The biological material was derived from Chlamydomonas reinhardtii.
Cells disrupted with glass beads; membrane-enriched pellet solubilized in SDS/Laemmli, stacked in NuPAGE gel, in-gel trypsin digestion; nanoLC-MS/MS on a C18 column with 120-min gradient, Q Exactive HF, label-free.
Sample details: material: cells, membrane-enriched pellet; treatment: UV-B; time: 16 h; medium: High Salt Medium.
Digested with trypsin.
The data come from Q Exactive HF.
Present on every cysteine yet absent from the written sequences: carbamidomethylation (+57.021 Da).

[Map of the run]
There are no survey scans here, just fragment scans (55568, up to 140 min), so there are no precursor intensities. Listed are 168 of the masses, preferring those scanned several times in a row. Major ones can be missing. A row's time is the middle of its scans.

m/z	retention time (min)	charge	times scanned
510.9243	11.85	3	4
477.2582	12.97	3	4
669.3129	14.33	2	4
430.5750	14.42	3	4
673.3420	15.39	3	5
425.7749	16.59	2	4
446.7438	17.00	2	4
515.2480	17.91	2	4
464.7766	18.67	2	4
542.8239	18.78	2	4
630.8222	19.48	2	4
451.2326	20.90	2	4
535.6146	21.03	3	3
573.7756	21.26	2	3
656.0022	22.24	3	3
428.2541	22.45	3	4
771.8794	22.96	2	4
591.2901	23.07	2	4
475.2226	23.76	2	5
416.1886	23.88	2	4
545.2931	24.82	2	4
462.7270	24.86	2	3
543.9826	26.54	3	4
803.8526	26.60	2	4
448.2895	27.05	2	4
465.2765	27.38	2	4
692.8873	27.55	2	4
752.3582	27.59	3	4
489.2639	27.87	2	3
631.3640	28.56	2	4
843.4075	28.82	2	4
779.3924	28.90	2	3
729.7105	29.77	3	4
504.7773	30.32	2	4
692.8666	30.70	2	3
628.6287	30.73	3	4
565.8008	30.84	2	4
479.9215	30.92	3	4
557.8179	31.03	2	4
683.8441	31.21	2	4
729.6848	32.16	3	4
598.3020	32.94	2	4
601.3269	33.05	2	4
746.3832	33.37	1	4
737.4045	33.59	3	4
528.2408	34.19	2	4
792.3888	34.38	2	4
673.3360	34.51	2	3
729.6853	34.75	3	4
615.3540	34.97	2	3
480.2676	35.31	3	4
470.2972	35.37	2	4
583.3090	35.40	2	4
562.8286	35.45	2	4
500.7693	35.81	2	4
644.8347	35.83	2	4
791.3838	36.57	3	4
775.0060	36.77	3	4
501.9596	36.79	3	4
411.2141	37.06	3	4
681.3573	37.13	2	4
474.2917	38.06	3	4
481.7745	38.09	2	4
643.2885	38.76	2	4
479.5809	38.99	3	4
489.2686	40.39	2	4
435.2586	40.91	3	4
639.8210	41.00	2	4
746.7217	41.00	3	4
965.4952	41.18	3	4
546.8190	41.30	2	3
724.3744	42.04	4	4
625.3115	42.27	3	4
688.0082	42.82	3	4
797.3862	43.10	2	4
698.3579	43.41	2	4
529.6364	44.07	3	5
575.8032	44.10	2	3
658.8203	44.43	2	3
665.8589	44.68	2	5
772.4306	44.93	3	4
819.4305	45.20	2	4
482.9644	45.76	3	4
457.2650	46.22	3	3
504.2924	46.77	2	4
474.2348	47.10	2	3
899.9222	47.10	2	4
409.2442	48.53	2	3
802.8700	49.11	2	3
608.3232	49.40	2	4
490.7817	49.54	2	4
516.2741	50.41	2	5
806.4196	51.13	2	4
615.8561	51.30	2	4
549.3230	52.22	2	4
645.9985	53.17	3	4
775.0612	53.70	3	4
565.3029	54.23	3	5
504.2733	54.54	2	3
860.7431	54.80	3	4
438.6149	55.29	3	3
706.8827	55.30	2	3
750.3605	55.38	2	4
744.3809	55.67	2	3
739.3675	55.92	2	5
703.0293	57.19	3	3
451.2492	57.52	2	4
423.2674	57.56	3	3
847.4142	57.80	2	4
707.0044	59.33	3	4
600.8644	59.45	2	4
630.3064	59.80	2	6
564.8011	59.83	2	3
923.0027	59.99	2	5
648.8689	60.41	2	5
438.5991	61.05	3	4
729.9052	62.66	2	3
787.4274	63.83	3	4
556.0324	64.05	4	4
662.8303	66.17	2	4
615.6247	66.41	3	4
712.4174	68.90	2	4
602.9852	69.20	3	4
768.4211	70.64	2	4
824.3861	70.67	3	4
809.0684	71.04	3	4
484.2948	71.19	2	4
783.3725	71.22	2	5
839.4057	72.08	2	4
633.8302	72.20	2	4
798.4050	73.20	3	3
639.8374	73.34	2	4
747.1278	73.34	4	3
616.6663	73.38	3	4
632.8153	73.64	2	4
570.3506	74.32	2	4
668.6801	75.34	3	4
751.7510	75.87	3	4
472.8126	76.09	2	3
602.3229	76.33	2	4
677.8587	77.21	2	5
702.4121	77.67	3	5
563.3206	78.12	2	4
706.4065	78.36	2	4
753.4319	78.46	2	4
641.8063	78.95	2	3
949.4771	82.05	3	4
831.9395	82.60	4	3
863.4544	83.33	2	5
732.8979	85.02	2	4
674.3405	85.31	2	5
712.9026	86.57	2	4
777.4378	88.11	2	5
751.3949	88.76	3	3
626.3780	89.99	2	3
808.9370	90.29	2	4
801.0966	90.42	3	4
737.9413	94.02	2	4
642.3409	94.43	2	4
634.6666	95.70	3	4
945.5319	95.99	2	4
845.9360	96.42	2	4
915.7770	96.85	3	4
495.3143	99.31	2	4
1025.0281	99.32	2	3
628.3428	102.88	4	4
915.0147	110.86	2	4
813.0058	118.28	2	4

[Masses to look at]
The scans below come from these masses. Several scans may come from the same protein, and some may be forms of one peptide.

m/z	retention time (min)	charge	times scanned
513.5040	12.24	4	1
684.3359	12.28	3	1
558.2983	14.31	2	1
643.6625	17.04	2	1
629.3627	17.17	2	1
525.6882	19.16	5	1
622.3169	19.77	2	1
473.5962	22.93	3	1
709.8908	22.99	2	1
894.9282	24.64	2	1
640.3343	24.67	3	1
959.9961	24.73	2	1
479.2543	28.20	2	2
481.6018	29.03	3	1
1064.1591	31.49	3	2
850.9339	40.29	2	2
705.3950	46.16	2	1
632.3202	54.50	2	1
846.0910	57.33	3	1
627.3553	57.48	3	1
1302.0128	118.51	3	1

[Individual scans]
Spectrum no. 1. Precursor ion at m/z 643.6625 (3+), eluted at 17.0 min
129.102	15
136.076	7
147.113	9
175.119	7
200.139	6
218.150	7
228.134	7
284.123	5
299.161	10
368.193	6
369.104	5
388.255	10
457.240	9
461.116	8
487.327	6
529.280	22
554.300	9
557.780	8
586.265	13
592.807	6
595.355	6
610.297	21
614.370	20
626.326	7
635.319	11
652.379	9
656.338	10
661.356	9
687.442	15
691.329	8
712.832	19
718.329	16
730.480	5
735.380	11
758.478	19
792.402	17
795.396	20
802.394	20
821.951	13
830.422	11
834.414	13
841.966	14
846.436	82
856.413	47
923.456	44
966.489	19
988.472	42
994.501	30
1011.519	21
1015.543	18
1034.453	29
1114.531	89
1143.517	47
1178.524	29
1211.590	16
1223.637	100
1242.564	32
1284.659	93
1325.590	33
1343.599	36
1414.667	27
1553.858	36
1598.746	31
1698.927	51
Fragment ions: 147.113 = y1 +K; 218.150 = y2 +A; 388.255 = y4 +GL; 487.327 = y5 +V; 687.442 = y7 +TV; 758.478 = y8 +A; 1698.927 = y17; 1034.453 = b10; 586.265 = b11²⁺ +H; 1242.564 = b12 +A; 1343.599 = b13 +T; 1598.746 = b16 +VVG; 856.413 = b17²⁺ +L; 129.102 = y1-H2O; 200.139 = y2-H2O; 1325.590 = b13-H2O; 712.832 = b14-H2O²⁺; 136.076 = imm Y
Rank 1: DDGSSVRPYGHATVVGLAK, probability 0.90
From: 60S ribosomal protein L27 (CHLRE_17g701650v5, A8IQC1)

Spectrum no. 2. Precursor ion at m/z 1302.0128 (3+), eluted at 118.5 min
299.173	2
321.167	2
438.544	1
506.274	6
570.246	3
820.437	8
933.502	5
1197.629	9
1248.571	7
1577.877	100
Fragment ions: 506.274 = y4; 820.437 = y7 +SNL; 1197.629 = y10 +TYL; 1577.877 = y14; 299.173 = b3 +AQV
Rank 1: AQVISPVNGDPFVGM(ox)LETPVTSAPIVATYLSNLPAYR, probability 0.60
From: Photosystem I reaction center subunit XI, chloroplastic (CHLRE_12g486300v5, A8IL32), if the peptide is right

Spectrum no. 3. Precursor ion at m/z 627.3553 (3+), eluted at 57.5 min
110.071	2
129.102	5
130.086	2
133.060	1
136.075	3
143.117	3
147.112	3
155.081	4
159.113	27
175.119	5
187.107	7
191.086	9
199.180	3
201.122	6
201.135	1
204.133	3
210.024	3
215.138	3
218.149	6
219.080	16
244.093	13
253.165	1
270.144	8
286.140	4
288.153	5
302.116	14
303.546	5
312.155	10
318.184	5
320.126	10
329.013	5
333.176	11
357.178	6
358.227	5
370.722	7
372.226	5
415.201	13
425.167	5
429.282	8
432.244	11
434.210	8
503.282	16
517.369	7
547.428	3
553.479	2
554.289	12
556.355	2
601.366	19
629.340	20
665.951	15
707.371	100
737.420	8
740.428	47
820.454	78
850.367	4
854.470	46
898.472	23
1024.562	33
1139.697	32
Fragment ions: 147.112 = y1 +K; 204.133 = y2 +G; 429.282 = y4 +KP; 740.428 = y7 +PDV; 370.722 = y7²⁺; 854.470 = y8 +N; 1024.562 = y10 +GI; 187.107 = b2 +SV; 288.153 = b3 +T; 129.102 = y1-H2O; 130.086 = y1-NH3; 270.144 = b3-H2O; 159.113 = a2; 312.155 = internal-PDV; 357.178 = internal-DQI
Rank 1: SVTVDQILGINPDVKPGK, probability 0.90
From: LysM domain-containing protein (CHLRE_09g393765v5, A8J094)

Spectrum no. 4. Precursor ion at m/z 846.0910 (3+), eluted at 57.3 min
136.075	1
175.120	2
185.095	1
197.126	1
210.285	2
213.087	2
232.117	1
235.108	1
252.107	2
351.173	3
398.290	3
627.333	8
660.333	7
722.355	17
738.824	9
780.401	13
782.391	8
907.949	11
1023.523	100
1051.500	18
Fragment ions: 175.120 = y1 +R; 627.333 = y5; 1023.523 = y9; 907.949 = y18²⁺; 252.107 = b2 +NH; 351.173 = b3 +V; 722.355 = b7; 213.087 = internal-PD; 235.108 = internal-YA; 136.075 = imm Y
Rank 1: NHVAATQPPSAGGPDLPLDAAFYAR, probability 0.90
From: FAD dependent oxidoreductase domain-containing protein (CHLRE_06g310950v5, A0A2K3DRP2)

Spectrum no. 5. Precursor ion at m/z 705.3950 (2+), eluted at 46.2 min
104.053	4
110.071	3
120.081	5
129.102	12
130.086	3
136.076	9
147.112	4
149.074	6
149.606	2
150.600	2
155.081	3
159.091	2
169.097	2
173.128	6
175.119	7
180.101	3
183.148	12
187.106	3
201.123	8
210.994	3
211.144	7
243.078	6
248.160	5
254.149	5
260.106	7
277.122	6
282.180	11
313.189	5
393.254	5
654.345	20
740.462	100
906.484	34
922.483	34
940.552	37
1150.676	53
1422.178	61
Fragment ions: 147.112 = y1 +K; 740.462 = y8; 940.552 = y10 +AE; 1150.676 = y12 +PL; 260.106 = b2 +MQ; 129.102 = y1-H2O; 130.086 = y1-NH3; 201.123 = y2-NH3; 243.078 = b2-NH3; 169.097 = internal-PA; 183.148 = internal-PL-CO; 211.144 = internal-PL; 282.180 = internal-PLA; 104.053 = imm M
Rank 1: MQPLAEPALAAVAK, probability 0.90
From: valine--tRNA ligase (CHLRE_07g350500v5, A0A2K3DL88)

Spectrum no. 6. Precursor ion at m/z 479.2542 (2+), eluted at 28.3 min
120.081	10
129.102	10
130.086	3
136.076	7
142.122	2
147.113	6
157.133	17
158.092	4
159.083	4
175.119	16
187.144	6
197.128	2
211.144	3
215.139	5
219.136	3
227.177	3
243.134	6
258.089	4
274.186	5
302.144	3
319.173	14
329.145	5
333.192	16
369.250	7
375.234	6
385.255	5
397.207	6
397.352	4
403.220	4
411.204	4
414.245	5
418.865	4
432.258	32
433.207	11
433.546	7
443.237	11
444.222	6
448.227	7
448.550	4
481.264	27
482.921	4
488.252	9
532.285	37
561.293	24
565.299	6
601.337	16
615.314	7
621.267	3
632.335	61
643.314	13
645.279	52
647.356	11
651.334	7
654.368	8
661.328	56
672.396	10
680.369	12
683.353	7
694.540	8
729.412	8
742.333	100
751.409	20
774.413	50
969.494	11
Fragment ions: 175.119 = y1 +R; 319.173 = y3 +GS; 432.258 = y4 +L; 561.293 = y5 +E; 632.335 = y6 +A; 397.207 = b4; 158.092 = y1-NH3; 302.144 = y3-NH3; 414.245 = y4-H2O; 615.314 = y6-NH3
Rank 1: (pyro)-QTIAELGSR, probability 0.99
From: Translation initiation factor eIF2B subunit alpha (CHLRE_16g687518v5, A0A2K3CW67)

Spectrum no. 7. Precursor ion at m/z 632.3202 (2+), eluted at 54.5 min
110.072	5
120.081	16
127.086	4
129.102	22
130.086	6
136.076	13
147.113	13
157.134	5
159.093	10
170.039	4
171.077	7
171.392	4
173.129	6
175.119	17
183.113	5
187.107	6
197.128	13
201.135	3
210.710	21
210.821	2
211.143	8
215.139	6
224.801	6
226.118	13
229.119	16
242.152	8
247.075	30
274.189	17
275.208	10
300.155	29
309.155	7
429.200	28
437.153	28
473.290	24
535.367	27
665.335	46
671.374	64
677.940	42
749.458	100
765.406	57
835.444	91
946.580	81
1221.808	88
Fragment ions: 175.119 = y1 +R; 665.335 = y5; 835.444 = y7 +AV; 229.119 = b2 +(fo)-SL; 300.155 = b3 +A; 429.200 = b4 +E; 242.152 = internal-AVA; 136.076 = imm Y
Rank 1: (fo)-SLAEAVAQYQR, probability 0.85
From: Dihydrolipoamide acetyltransferase component of pyruvate dehydrogenase complex (CHLRE_04g228350v5, A0A2K3DUS0)

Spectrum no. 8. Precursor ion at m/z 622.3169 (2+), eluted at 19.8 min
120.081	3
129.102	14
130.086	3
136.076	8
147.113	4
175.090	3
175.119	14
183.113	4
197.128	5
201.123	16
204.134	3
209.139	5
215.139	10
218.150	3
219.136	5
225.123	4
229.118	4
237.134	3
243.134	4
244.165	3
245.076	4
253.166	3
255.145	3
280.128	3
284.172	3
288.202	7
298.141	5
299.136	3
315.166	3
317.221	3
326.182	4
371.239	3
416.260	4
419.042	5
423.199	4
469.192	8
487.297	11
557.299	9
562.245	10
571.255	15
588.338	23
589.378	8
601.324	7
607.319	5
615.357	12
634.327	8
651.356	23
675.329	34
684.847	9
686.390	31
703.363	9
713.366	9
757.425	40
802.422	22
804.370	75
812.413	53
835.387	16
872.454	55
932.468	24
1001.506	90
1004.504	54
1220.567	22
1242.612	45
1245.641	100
Fragment ions: 175.119 = y1 +R; 416.260 = y3 +LQ; 487.297 = y4 +A; 615.357 = y5 +Q; 686.390 = y6 +A; 757.425 = y7 +A; 872.454 = y8 +D; 1001.506 = y9 +E; 243.134 = b2 +EL; 225.123 = b2-H2O; 469.192 = b4-H2O; 215.139 = a2
Rank 1: ELEDAAQALQR, probability 0.98
From: Translation initiation factor eIF2B subunit alpha (CHLRE_16g687518v5, A0A2K3CW67)

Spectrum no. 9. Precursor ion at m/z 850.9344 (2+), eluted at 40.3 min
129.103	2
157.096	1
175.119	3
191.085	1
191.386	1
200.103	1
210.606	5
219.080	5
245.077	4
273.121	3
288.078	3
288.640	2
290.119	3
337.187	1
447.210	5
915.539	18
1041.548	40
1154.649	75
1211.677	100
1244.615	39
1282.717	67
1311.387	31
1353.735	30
Fragment ions: 175.119 = y1 +R; 915.539 = y9; 1154.649 = y12 +PAA; 1211.677 = y13 +G; 1282.717 = y14 +A; 219.080 = b2 +M(ox)A; 290.119 = b3 +A; 191.085 = a2; 129.103 = internal-GV-CO; 157.096 = internal-GV; 200.103 = internal-AAG
Rank 1: M(ox)AAEAGPAAGLTIAEGVR, probability 0.90
From: FAD dependent oxidoreductase domain-containing protein (CHLRE_06g310950v5, A0A2K3DRP2)

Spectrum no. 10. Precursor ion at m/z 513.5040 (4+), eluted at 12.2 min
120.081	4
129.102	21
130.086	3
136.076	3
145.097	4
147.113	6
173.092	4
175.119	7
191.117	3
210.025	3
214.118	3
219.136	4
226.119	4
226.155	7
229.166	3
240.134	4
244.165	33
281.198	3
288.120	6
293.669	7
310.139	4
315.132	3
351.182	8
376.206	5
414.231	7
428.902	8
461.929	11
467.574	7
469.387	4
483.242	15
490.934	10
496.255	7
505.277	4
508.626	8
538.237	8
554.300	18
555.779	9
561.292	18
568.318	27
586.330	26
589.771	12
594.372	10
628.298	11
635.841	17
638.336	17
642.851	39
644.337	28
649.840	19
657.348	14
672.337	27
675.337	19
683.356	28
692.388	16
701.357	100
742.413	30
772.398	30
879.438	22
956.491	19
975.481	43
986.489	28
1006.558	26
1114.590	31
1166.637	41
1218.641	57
Fragment ions: 147.113 = y1 +K; 244.165 = y2 +P; 191.117 = y3²⁺ +H; 1006.558 = y9; 561.292 = y10²⁺ +D; 1218.641 = y11 +P; 975.481 = y20²⁺; 173.092 = b2 +TA; 288.120 = b3 +D; 129.102 = y1-H2O; 130.086 = y1-NH3; 226.155 = y2-H2O; 145.097 = a2; 214.118 = internal-AAA; 240.134 = internal-AAP; 120.081 = imm F
Rank 1: TADASSSAAAPDAPRPGFHPK, probability 0.90
From: tRNA pseudouridine(55) synthase (CHLRE_16g690250v5, A0A2K3CU80)

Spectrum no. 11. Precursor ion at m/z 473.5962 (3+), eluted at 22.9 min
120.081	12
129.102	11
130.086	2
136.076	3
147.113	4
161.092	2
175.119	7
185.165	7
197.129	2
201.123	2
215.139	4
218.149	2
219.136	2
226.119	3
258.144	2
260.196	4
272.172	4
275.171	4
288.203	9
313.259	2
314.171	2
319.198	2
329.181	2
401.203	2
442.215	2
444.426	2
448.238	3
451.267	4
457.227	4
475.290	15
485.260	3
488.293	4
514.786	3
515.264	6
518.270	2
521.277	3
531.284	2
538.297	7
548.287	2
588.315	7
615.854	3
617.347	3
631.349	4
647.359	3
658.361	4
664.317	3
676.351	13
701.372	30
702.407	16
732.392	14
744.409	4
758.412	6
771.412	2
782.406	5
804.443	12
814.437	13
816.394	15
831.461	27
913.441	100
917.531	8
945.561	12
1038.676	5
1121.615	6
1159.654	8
Fragment ions: 147.113 = y1 +K; 218.149 = y2 +A; 319.198 = y3 +T; 448.238 = y4 +E; 676.351 = y6 +DI; 804.443 = y7 +K; 917.531 = y8 +L; 1159.654 = y10 +LE; 615.854 = y11²⁺ +A; 129.102 = y1-H2O; 130.086 = y1-NH3; 201.123 = y2-NH3; 514.786 = y9-H2O²⁺; 161.092 = a2
Rank 1: TSALELKDIETAK, probability 0.90
From: Translation initiation factor eIF2B subunit alpha (CHLRE_16g687518v5, A0A2K3CW67)
Another precursor seems to contribute: FDDKPDYSYLR [z=3] - 175.119 = y1; 288.203 = y2; 451.267 = y3; 538.297 = y4; 816.394 = y6; 913.441 = y7

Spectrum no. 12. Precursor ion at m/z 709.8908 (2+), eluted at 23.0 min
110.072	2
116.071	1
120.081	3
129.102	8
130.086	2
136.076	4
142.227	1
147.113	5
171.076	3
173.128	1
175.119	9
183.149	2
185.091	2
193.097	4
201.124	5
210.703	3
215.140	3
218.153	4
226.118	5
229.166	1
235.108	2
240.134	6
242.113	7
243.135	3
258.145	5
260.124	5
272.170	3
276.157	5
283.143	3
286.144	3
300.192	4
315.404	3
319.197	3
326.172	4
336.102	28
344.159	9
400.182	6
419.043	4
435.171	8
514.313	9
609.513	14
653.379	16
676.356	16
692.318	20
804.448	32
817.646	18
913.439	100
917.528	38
Same neutral mass as scan 11, at another charge and at about the same time. Shared peaks include that scan's y1, y2, y3, y6, y7 and y8.
Fragment ions: 147.113 = y1 +K; 218.153 = y2 +A; 319.197 = y3 +T; 676.356 = y6 +DIE; 804.448 = y7 +K; 917.528 = y8 +L; 260.124 = b3 +TSA; 129.102 = y1-H2O; 130.086 = y1-NH3; 201.124 = y2-NH3; 171.076 = b2-H2O; 242.113 = b3-H2O
Rank 1: TSALELKDIETAK, probability 0.99
From: Translation initiation factor eIF2B subunit alpha (CHLRE_16g687518v5, A0A2K3CW67)

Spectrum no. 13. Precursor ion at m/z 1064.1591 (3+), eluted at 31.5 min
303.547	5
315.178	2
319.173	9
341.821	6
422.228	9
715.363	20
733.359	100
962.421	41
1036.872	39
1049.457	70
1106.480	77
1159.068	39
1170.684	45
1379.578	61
Fragment ions: 319.173 = y3 +GSR; 733.359 = y9; 962.421 = y12 +GGN(deam); 1049.457 = y13 +S; 1106.480 = y14 +G; 1379.578 = y17 +SDA; 715.363 = b7
Rank 1: TKDDLAAAAAAAAGGGGSAAAAASDAGSGGN(deam)GGAAASGSR, probability 0.55
From: Dihydrolipoamide acetyltransferase component of pyruvate dehydrogenase complex (CHLRE_04g228350v5, A0A2K3DUS0), if the peptide is right

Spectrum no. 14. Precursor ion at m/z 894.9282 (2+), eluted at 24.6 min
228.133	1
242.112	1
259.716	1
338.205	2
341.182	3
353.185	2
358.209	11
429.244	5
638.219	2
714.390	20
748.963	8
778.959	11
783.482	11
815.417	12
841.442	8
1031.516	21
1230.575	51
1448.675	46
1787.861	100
Fragment ions: 1230.575 = y10; 1448.675 = y12 +FA; 242.112 = b3 +GPS; 341.182 = b4 +V
Rank 1: GPSVFAGYYKDEAQTR, probability 0.60
From: Long-chain-fatty-acid--CoA ligase (CHLRE_12g507400v5, A0A2K3D2U0), if the peptide is right

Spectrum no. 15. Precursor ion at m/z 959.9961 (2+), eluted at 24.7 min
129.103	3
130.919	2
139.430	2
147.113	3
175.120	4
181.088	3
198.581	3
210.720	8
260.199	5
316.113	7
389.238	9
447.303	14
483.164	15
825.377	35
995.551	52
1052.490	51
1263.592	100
Fragment ions: 147.113 = y1 +K; 260.199 = y2 +I; 389.238 = y3 +E; 995.551 = y10; 316.113 = b3 +AED; 825.377 = b8; 1052.490 = b11 +VGA; 1263.592 = b13 +PN; 129.103 = y1-H2O
Rank 1: AEDLTTGHVGAPNPAVEIK, probability 0.90
From: Long-chain-fatty-acid--CoA ligase (CHLRE_12g507400v5, A0A2K3D2U0)

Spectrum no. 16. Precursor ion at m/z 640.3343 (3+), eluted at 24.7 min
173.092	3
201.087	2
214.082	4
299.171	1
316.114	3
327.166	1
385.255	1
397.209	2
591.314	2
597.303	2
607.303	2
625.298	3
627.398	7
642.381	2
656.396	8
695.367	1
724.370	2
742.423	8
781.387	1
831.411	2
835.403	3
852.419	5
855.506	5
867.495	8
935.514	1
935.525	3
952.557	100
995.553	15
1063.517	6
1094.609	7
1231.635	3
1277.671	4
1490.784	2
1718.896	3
Fragment ions: 656.396 = y6; 867.495 = y8 +PN; 995.553 = y10 +GA; 1094.609 = y11 +V; 695.367 = y14²⁺ +TGH; 1490.784 = y15 +T; 1718.896 = y17 +DL; 201.087 = b2 +AE; 316.114 = b3 +D; 173.092 = a2; 397.209 = internal-PAVE
Rank 1: AEDLTTGHVGAPNPAVEIK, probability 0.90
From: Long-chain-fatty-acid--CoA ligase (CHLRE_12g507400v5, A0A2K3D2U0)

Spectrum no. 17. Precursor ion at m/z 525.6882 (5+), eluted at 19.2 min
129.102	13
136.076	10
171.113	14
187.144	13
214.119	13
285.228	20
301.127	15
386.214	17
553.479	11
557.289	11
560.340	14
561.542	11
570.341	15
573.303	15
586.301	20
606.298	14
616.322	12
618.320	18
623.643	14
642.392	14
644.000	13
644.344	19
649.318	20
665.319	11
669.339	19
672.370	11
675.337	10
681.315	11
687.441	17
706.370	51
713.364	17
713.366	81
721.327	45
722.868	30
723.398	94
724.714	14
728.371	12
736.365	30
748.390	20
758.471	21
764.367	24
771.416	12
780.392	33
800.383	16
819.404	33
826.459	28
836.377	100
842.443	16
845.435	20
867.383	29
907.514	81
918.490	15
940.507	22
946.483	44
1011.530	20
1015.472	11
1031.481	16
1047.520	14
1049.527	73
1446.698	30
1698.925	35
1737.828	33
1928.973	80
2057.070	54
Compared with scan 1, this peptide measures about 695.44 Da heavier. Shared peaks include that scan's y7, y8 and y17.
Fragment ions: 687.441 = y7; 758.471 = y8 +A; 1698.925 = y17; 1928.973 = y19 +DD; 2057.070 = y20 +K; 171.113 = b2 +AV; 713.366 = b21³⁺; 129.102 = y1-H2O; 136.076 = imm Y
Rank 1: AVIVANKDDGSSVRPYGHATVVGLAK, probability 0.90
From: 60S ribosomal protein L27 (CHLRE_17g701650v5, A8IQC1)

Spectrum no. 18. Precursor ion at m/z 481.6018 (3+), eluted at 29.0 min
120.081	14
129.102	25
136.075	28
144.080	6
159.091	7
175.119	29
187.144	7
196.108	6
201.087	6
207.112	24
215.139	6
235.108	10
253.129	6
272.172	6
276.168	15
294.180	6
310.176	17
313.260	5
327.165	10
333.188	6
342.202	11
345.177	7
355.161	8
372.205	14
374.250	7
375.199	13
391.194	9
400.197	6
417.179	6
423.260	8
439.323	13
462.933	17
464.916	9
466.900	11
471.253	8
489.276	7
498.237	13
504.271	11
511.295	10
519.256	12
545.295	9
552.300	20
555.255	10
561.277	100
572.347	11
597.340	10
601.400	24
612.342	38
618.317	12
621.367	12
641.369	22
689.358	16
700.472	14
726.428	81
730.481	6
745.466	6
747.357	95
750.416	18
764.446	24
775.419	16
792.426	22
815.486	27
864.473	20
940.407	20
Fragment ions: 175.119 = y1 +R; 276.168 = y2 +T; 391.194 = y3 +D; 504.271 = y4 +L; 618.317 = y5 +N; 689.358 = y6 +A; 345.177 = y6²⁺; 471.253 = b4; 641.369 = b6 +IG; 355.161 = b3-NH3
Rank 1: KENVIGLANLDTR, probability 0.90
From: Carbamoyl phosphate synthase arginine-specific small chain (CHLRE_06g308500v5, A8IMN5)

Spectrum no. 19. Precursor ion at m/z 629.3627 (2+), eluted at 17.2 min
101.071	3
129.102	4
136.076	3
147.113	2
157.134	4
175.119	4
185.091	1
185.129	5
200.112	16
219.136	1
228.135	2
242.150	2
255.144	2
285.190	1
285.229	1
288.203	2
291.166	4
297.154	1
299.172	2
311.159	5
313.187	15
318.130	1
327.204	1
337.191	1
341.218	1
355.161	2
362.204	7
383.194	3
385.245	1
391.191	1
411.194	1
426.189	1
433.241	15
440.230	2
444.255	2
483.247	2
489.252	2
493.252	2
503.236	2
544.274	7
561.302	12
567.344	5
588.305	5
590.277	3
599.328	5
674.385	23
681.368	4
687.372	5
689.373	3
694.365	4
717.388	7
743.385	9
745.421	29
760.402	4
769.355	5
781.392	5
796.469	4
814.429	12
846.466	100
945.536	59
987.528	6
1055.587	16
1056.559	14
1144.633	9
Fragment ions: 147.113 = y1 +K; 291.166 = y3 +GS; 362.204 = y4 +A; 433.241 = y5 +A; 561.302 = y6 +Q; 674.385 = y7 +L; 745.421 = y8 +A; 846.466 = y9 +T; 945.536 = y10 +V; 1144.633 = y12 +AQ; 185.129 = b2 +IA; 313.187 = b3 +Q; 129.102 = y1-H2O; 544.274 = y6-NH3; 1055.587 = y11-H2O; 157.134 = a2; 285.190 = a3; 228.135 = internal-QV; 242.150 = internal-LQ; 299.172 = internal-AQV; 385.245 = internal-VTAL; 101.071 = imm Q
Rank 1: IAQVTALQAAGSK, probability 0.99
From: valine--tRNA ligase (CHLRE_07g350500v5, A0A2K3DL88)

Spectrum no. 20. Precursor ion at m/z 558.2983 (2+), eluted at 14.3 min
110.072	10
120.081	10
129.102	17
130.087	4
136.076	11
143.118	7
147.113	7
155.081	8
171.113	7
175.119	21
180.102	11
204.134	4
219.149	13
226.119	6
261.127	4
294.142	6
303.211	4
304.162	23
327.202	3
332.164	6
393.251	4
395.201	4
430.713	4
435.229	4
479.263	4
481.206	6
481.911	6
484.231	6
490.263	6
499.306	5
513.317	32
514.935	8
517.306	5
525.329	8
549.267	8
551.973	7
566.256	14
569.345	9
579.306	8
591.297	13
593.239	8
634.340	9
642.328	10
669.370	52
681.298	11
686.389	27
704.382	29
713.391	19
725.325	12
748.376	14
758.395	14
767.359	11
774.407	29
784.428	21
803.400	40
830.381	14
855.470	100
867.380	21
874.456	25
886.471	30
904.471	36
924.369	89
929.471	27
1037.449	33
Fragment ions: 175.119 = y1 +R; 513.317 = y4 +PQL; 713.391 = y6 +AE; 784.428 = y7 +A; 855.470 = y8 +A; 261.127 = b2 +LM(ox); 332.164 = b3 +A
Rank 1: LM(ox)AAAEPQLR, probability 0.99
From: Uncharacterized protein (CHLRE_09g403145v5, A0A2K3DF73)

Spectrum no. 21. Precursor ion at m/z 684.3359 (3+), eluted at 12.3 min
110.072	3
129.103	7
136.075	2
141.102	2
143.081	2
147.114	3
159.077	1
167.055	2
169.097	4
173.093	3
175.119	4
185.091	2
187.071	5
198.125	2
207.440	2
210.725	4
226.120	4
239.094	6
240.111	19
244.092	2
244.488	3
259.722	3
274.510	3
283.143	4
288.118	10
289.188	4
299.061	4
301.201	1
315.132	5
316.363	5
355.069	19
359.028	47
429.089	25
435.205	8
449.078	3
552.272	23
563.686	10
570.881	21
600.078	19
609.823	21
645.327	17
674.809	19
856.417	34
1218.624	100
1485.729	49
The same neutral mass as scan 10, in a different charge state and at about the same time. Shared peaks include scan 10's b2, b3, y1 and y11.
Fragment ions: 147.114 = y1 +K; 1218.624 = y11; 609.823 = y11²⁺; 173.093 = b2 +TA; 288.118 = b3 +D; 129.103 = y1-H2O; 110.072 = imm H
Rank 1: TADASSSAAAPDAPRPGFHPK, probability 0.60
From: tRNA pseudouridine(55) synthase (CHLRE_16g690250v5, A0A2K3CU80), if the peptide is right

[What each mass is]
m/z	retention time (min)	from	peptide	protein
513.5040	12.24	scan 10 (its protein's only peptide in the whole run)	TADASSSAAAPDAPRPGFHPK	tRNA pseudouridine(55) synthase (A0A2K3CU80) (rests on one peptide)
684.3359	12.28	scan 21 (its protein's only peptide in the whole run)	TADASSSAAAPDAPRPGFHPK (uncertain)	tRNA pseudouridine(55) synthase (A0A2K3CU80), if the peptide is right (rests on one peptide)
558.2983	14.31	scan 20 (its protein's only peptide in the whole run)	LM(ox)AAAEPQLR	Uncharacterized protein (A0A2K3DF73) (rests on one peptide)
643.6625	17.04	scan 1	DDGSSVRPYGHATVVGLAK	60S ribosomal protein L27 (A8IQC1)
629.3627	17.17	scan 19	IAQVTALQAAGSK	valine--tRNA ligase (A0A2K3DL88)
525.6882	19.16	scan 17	AVIVANKDDGSSVRPYGHATVVGLAK	60S ribosomal protein L27 (A8IQC1)
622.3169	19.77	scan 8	ELEDAAQALQR	Translation initiation factor eIF2B subunit alpha (A0A2K3CW67)
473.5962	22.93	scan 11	TSALELKDIETAK	Translation initiation factor eIF2B subunit alpha (A0A2K3CW67)
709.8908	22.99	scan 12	TSALELKDIETAK	Translation initiation factor eIF2B subunit alpha (A0A2K3CW67)
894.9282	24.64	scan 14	GPSVFAGYYKDEAQTR (uncertain)	Long-chain-fatty-acid--CoA ligase (A0A2K3D2U0), if the peptide is right
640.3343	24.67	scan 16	AEDLTTGHVGAPNPAVEIK	Long-chain-fatty-acid--CoA ligase (A0A2K3D2U0)
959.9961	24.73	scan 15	AEDLTTGHVGAPNPAVEIK	Long-chain-fatty-acid--CoA ligase (A0A2K3D2U0)
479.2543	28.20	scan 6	(pyro)-QTIAELGSR	Translation initiation factor eIF2B subunit alpha (A0A2K3CW67)
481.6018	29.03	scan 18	KENVIGLANLDTR	Carbamoyl phosphate synthase arginine-specific small chain (A8IMN5)
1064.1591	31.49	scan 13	TKDDLAAAAAAAAGGGGSAAAAASDAGSGGN(deam)GGAAASGSR (uncertain)	Dihydrolipoamide acetyltransferase component of pyruvate dehydrogenase complex (A0A2K3DUS0), if the peptide is right
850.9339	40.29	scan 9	M(ox)AAEAGPAAGLTIAEGVR	FAD dependent oxidoreductase domain-containing protein (A0A2K3DRP2)
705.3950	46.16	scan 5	MQPLAEPALAAVAK	valine--tRNA ligase (A0A2K3DL88)
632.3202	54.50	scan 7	(fo)-SLAEAVAQYQR	Dihydrolipoamide acetyltransferase component of pyruvate dehydrogenase complex (A0A2K3DUS0)
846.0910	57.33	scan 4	NHVAATQPPSAGGPDLPLDAAFYAR	FAD dependent oxidoreductase domain-containing protein (A0A2K3DRP2)
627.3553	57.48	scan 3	SVTVDQILGINPDVKPGK	LysM domain-containing protein (A8J094)
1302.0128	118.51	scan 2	AQVISPVNGDPFVGM(ox)LETPVTSAPIVATYLSNLPAYR (uncertain)	Photosystem I reaction center subunit XI, chloroplastic (A8IL32), if the peptide is right

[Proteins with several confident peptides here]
- Scans 1 and 17: 2 peptides of 60S ribosomal protein L27 (CHLRE_17g701650v5, A8IQC1). These scans cover residues 23-48 of its 135 residues.
- Scans 4 and 9: 2 peptides of FAD dependent oxidoreductase domain-containing protein (CHLRE_06g310950v5, A0A2K3DRP2). These scans cover residues 240-257 and 375-399 of its 567 residues.
- Scans 5 and 19: 2 peptides of valine--tRNA ligase (CHLRE_07g350500v5, A0A2K3DL88). These scans cover residues 414-427 and 962-974 of its 974 residues.
- Scans 6, 8, 11 and 12: 3 peptides of Translation initiation factor eIF2B subunit alpha (CHLRE_16g687518v5, A0A2K3CW67). These scans cover residues 79-89, 111-123 and 142-150 of its 335 residues.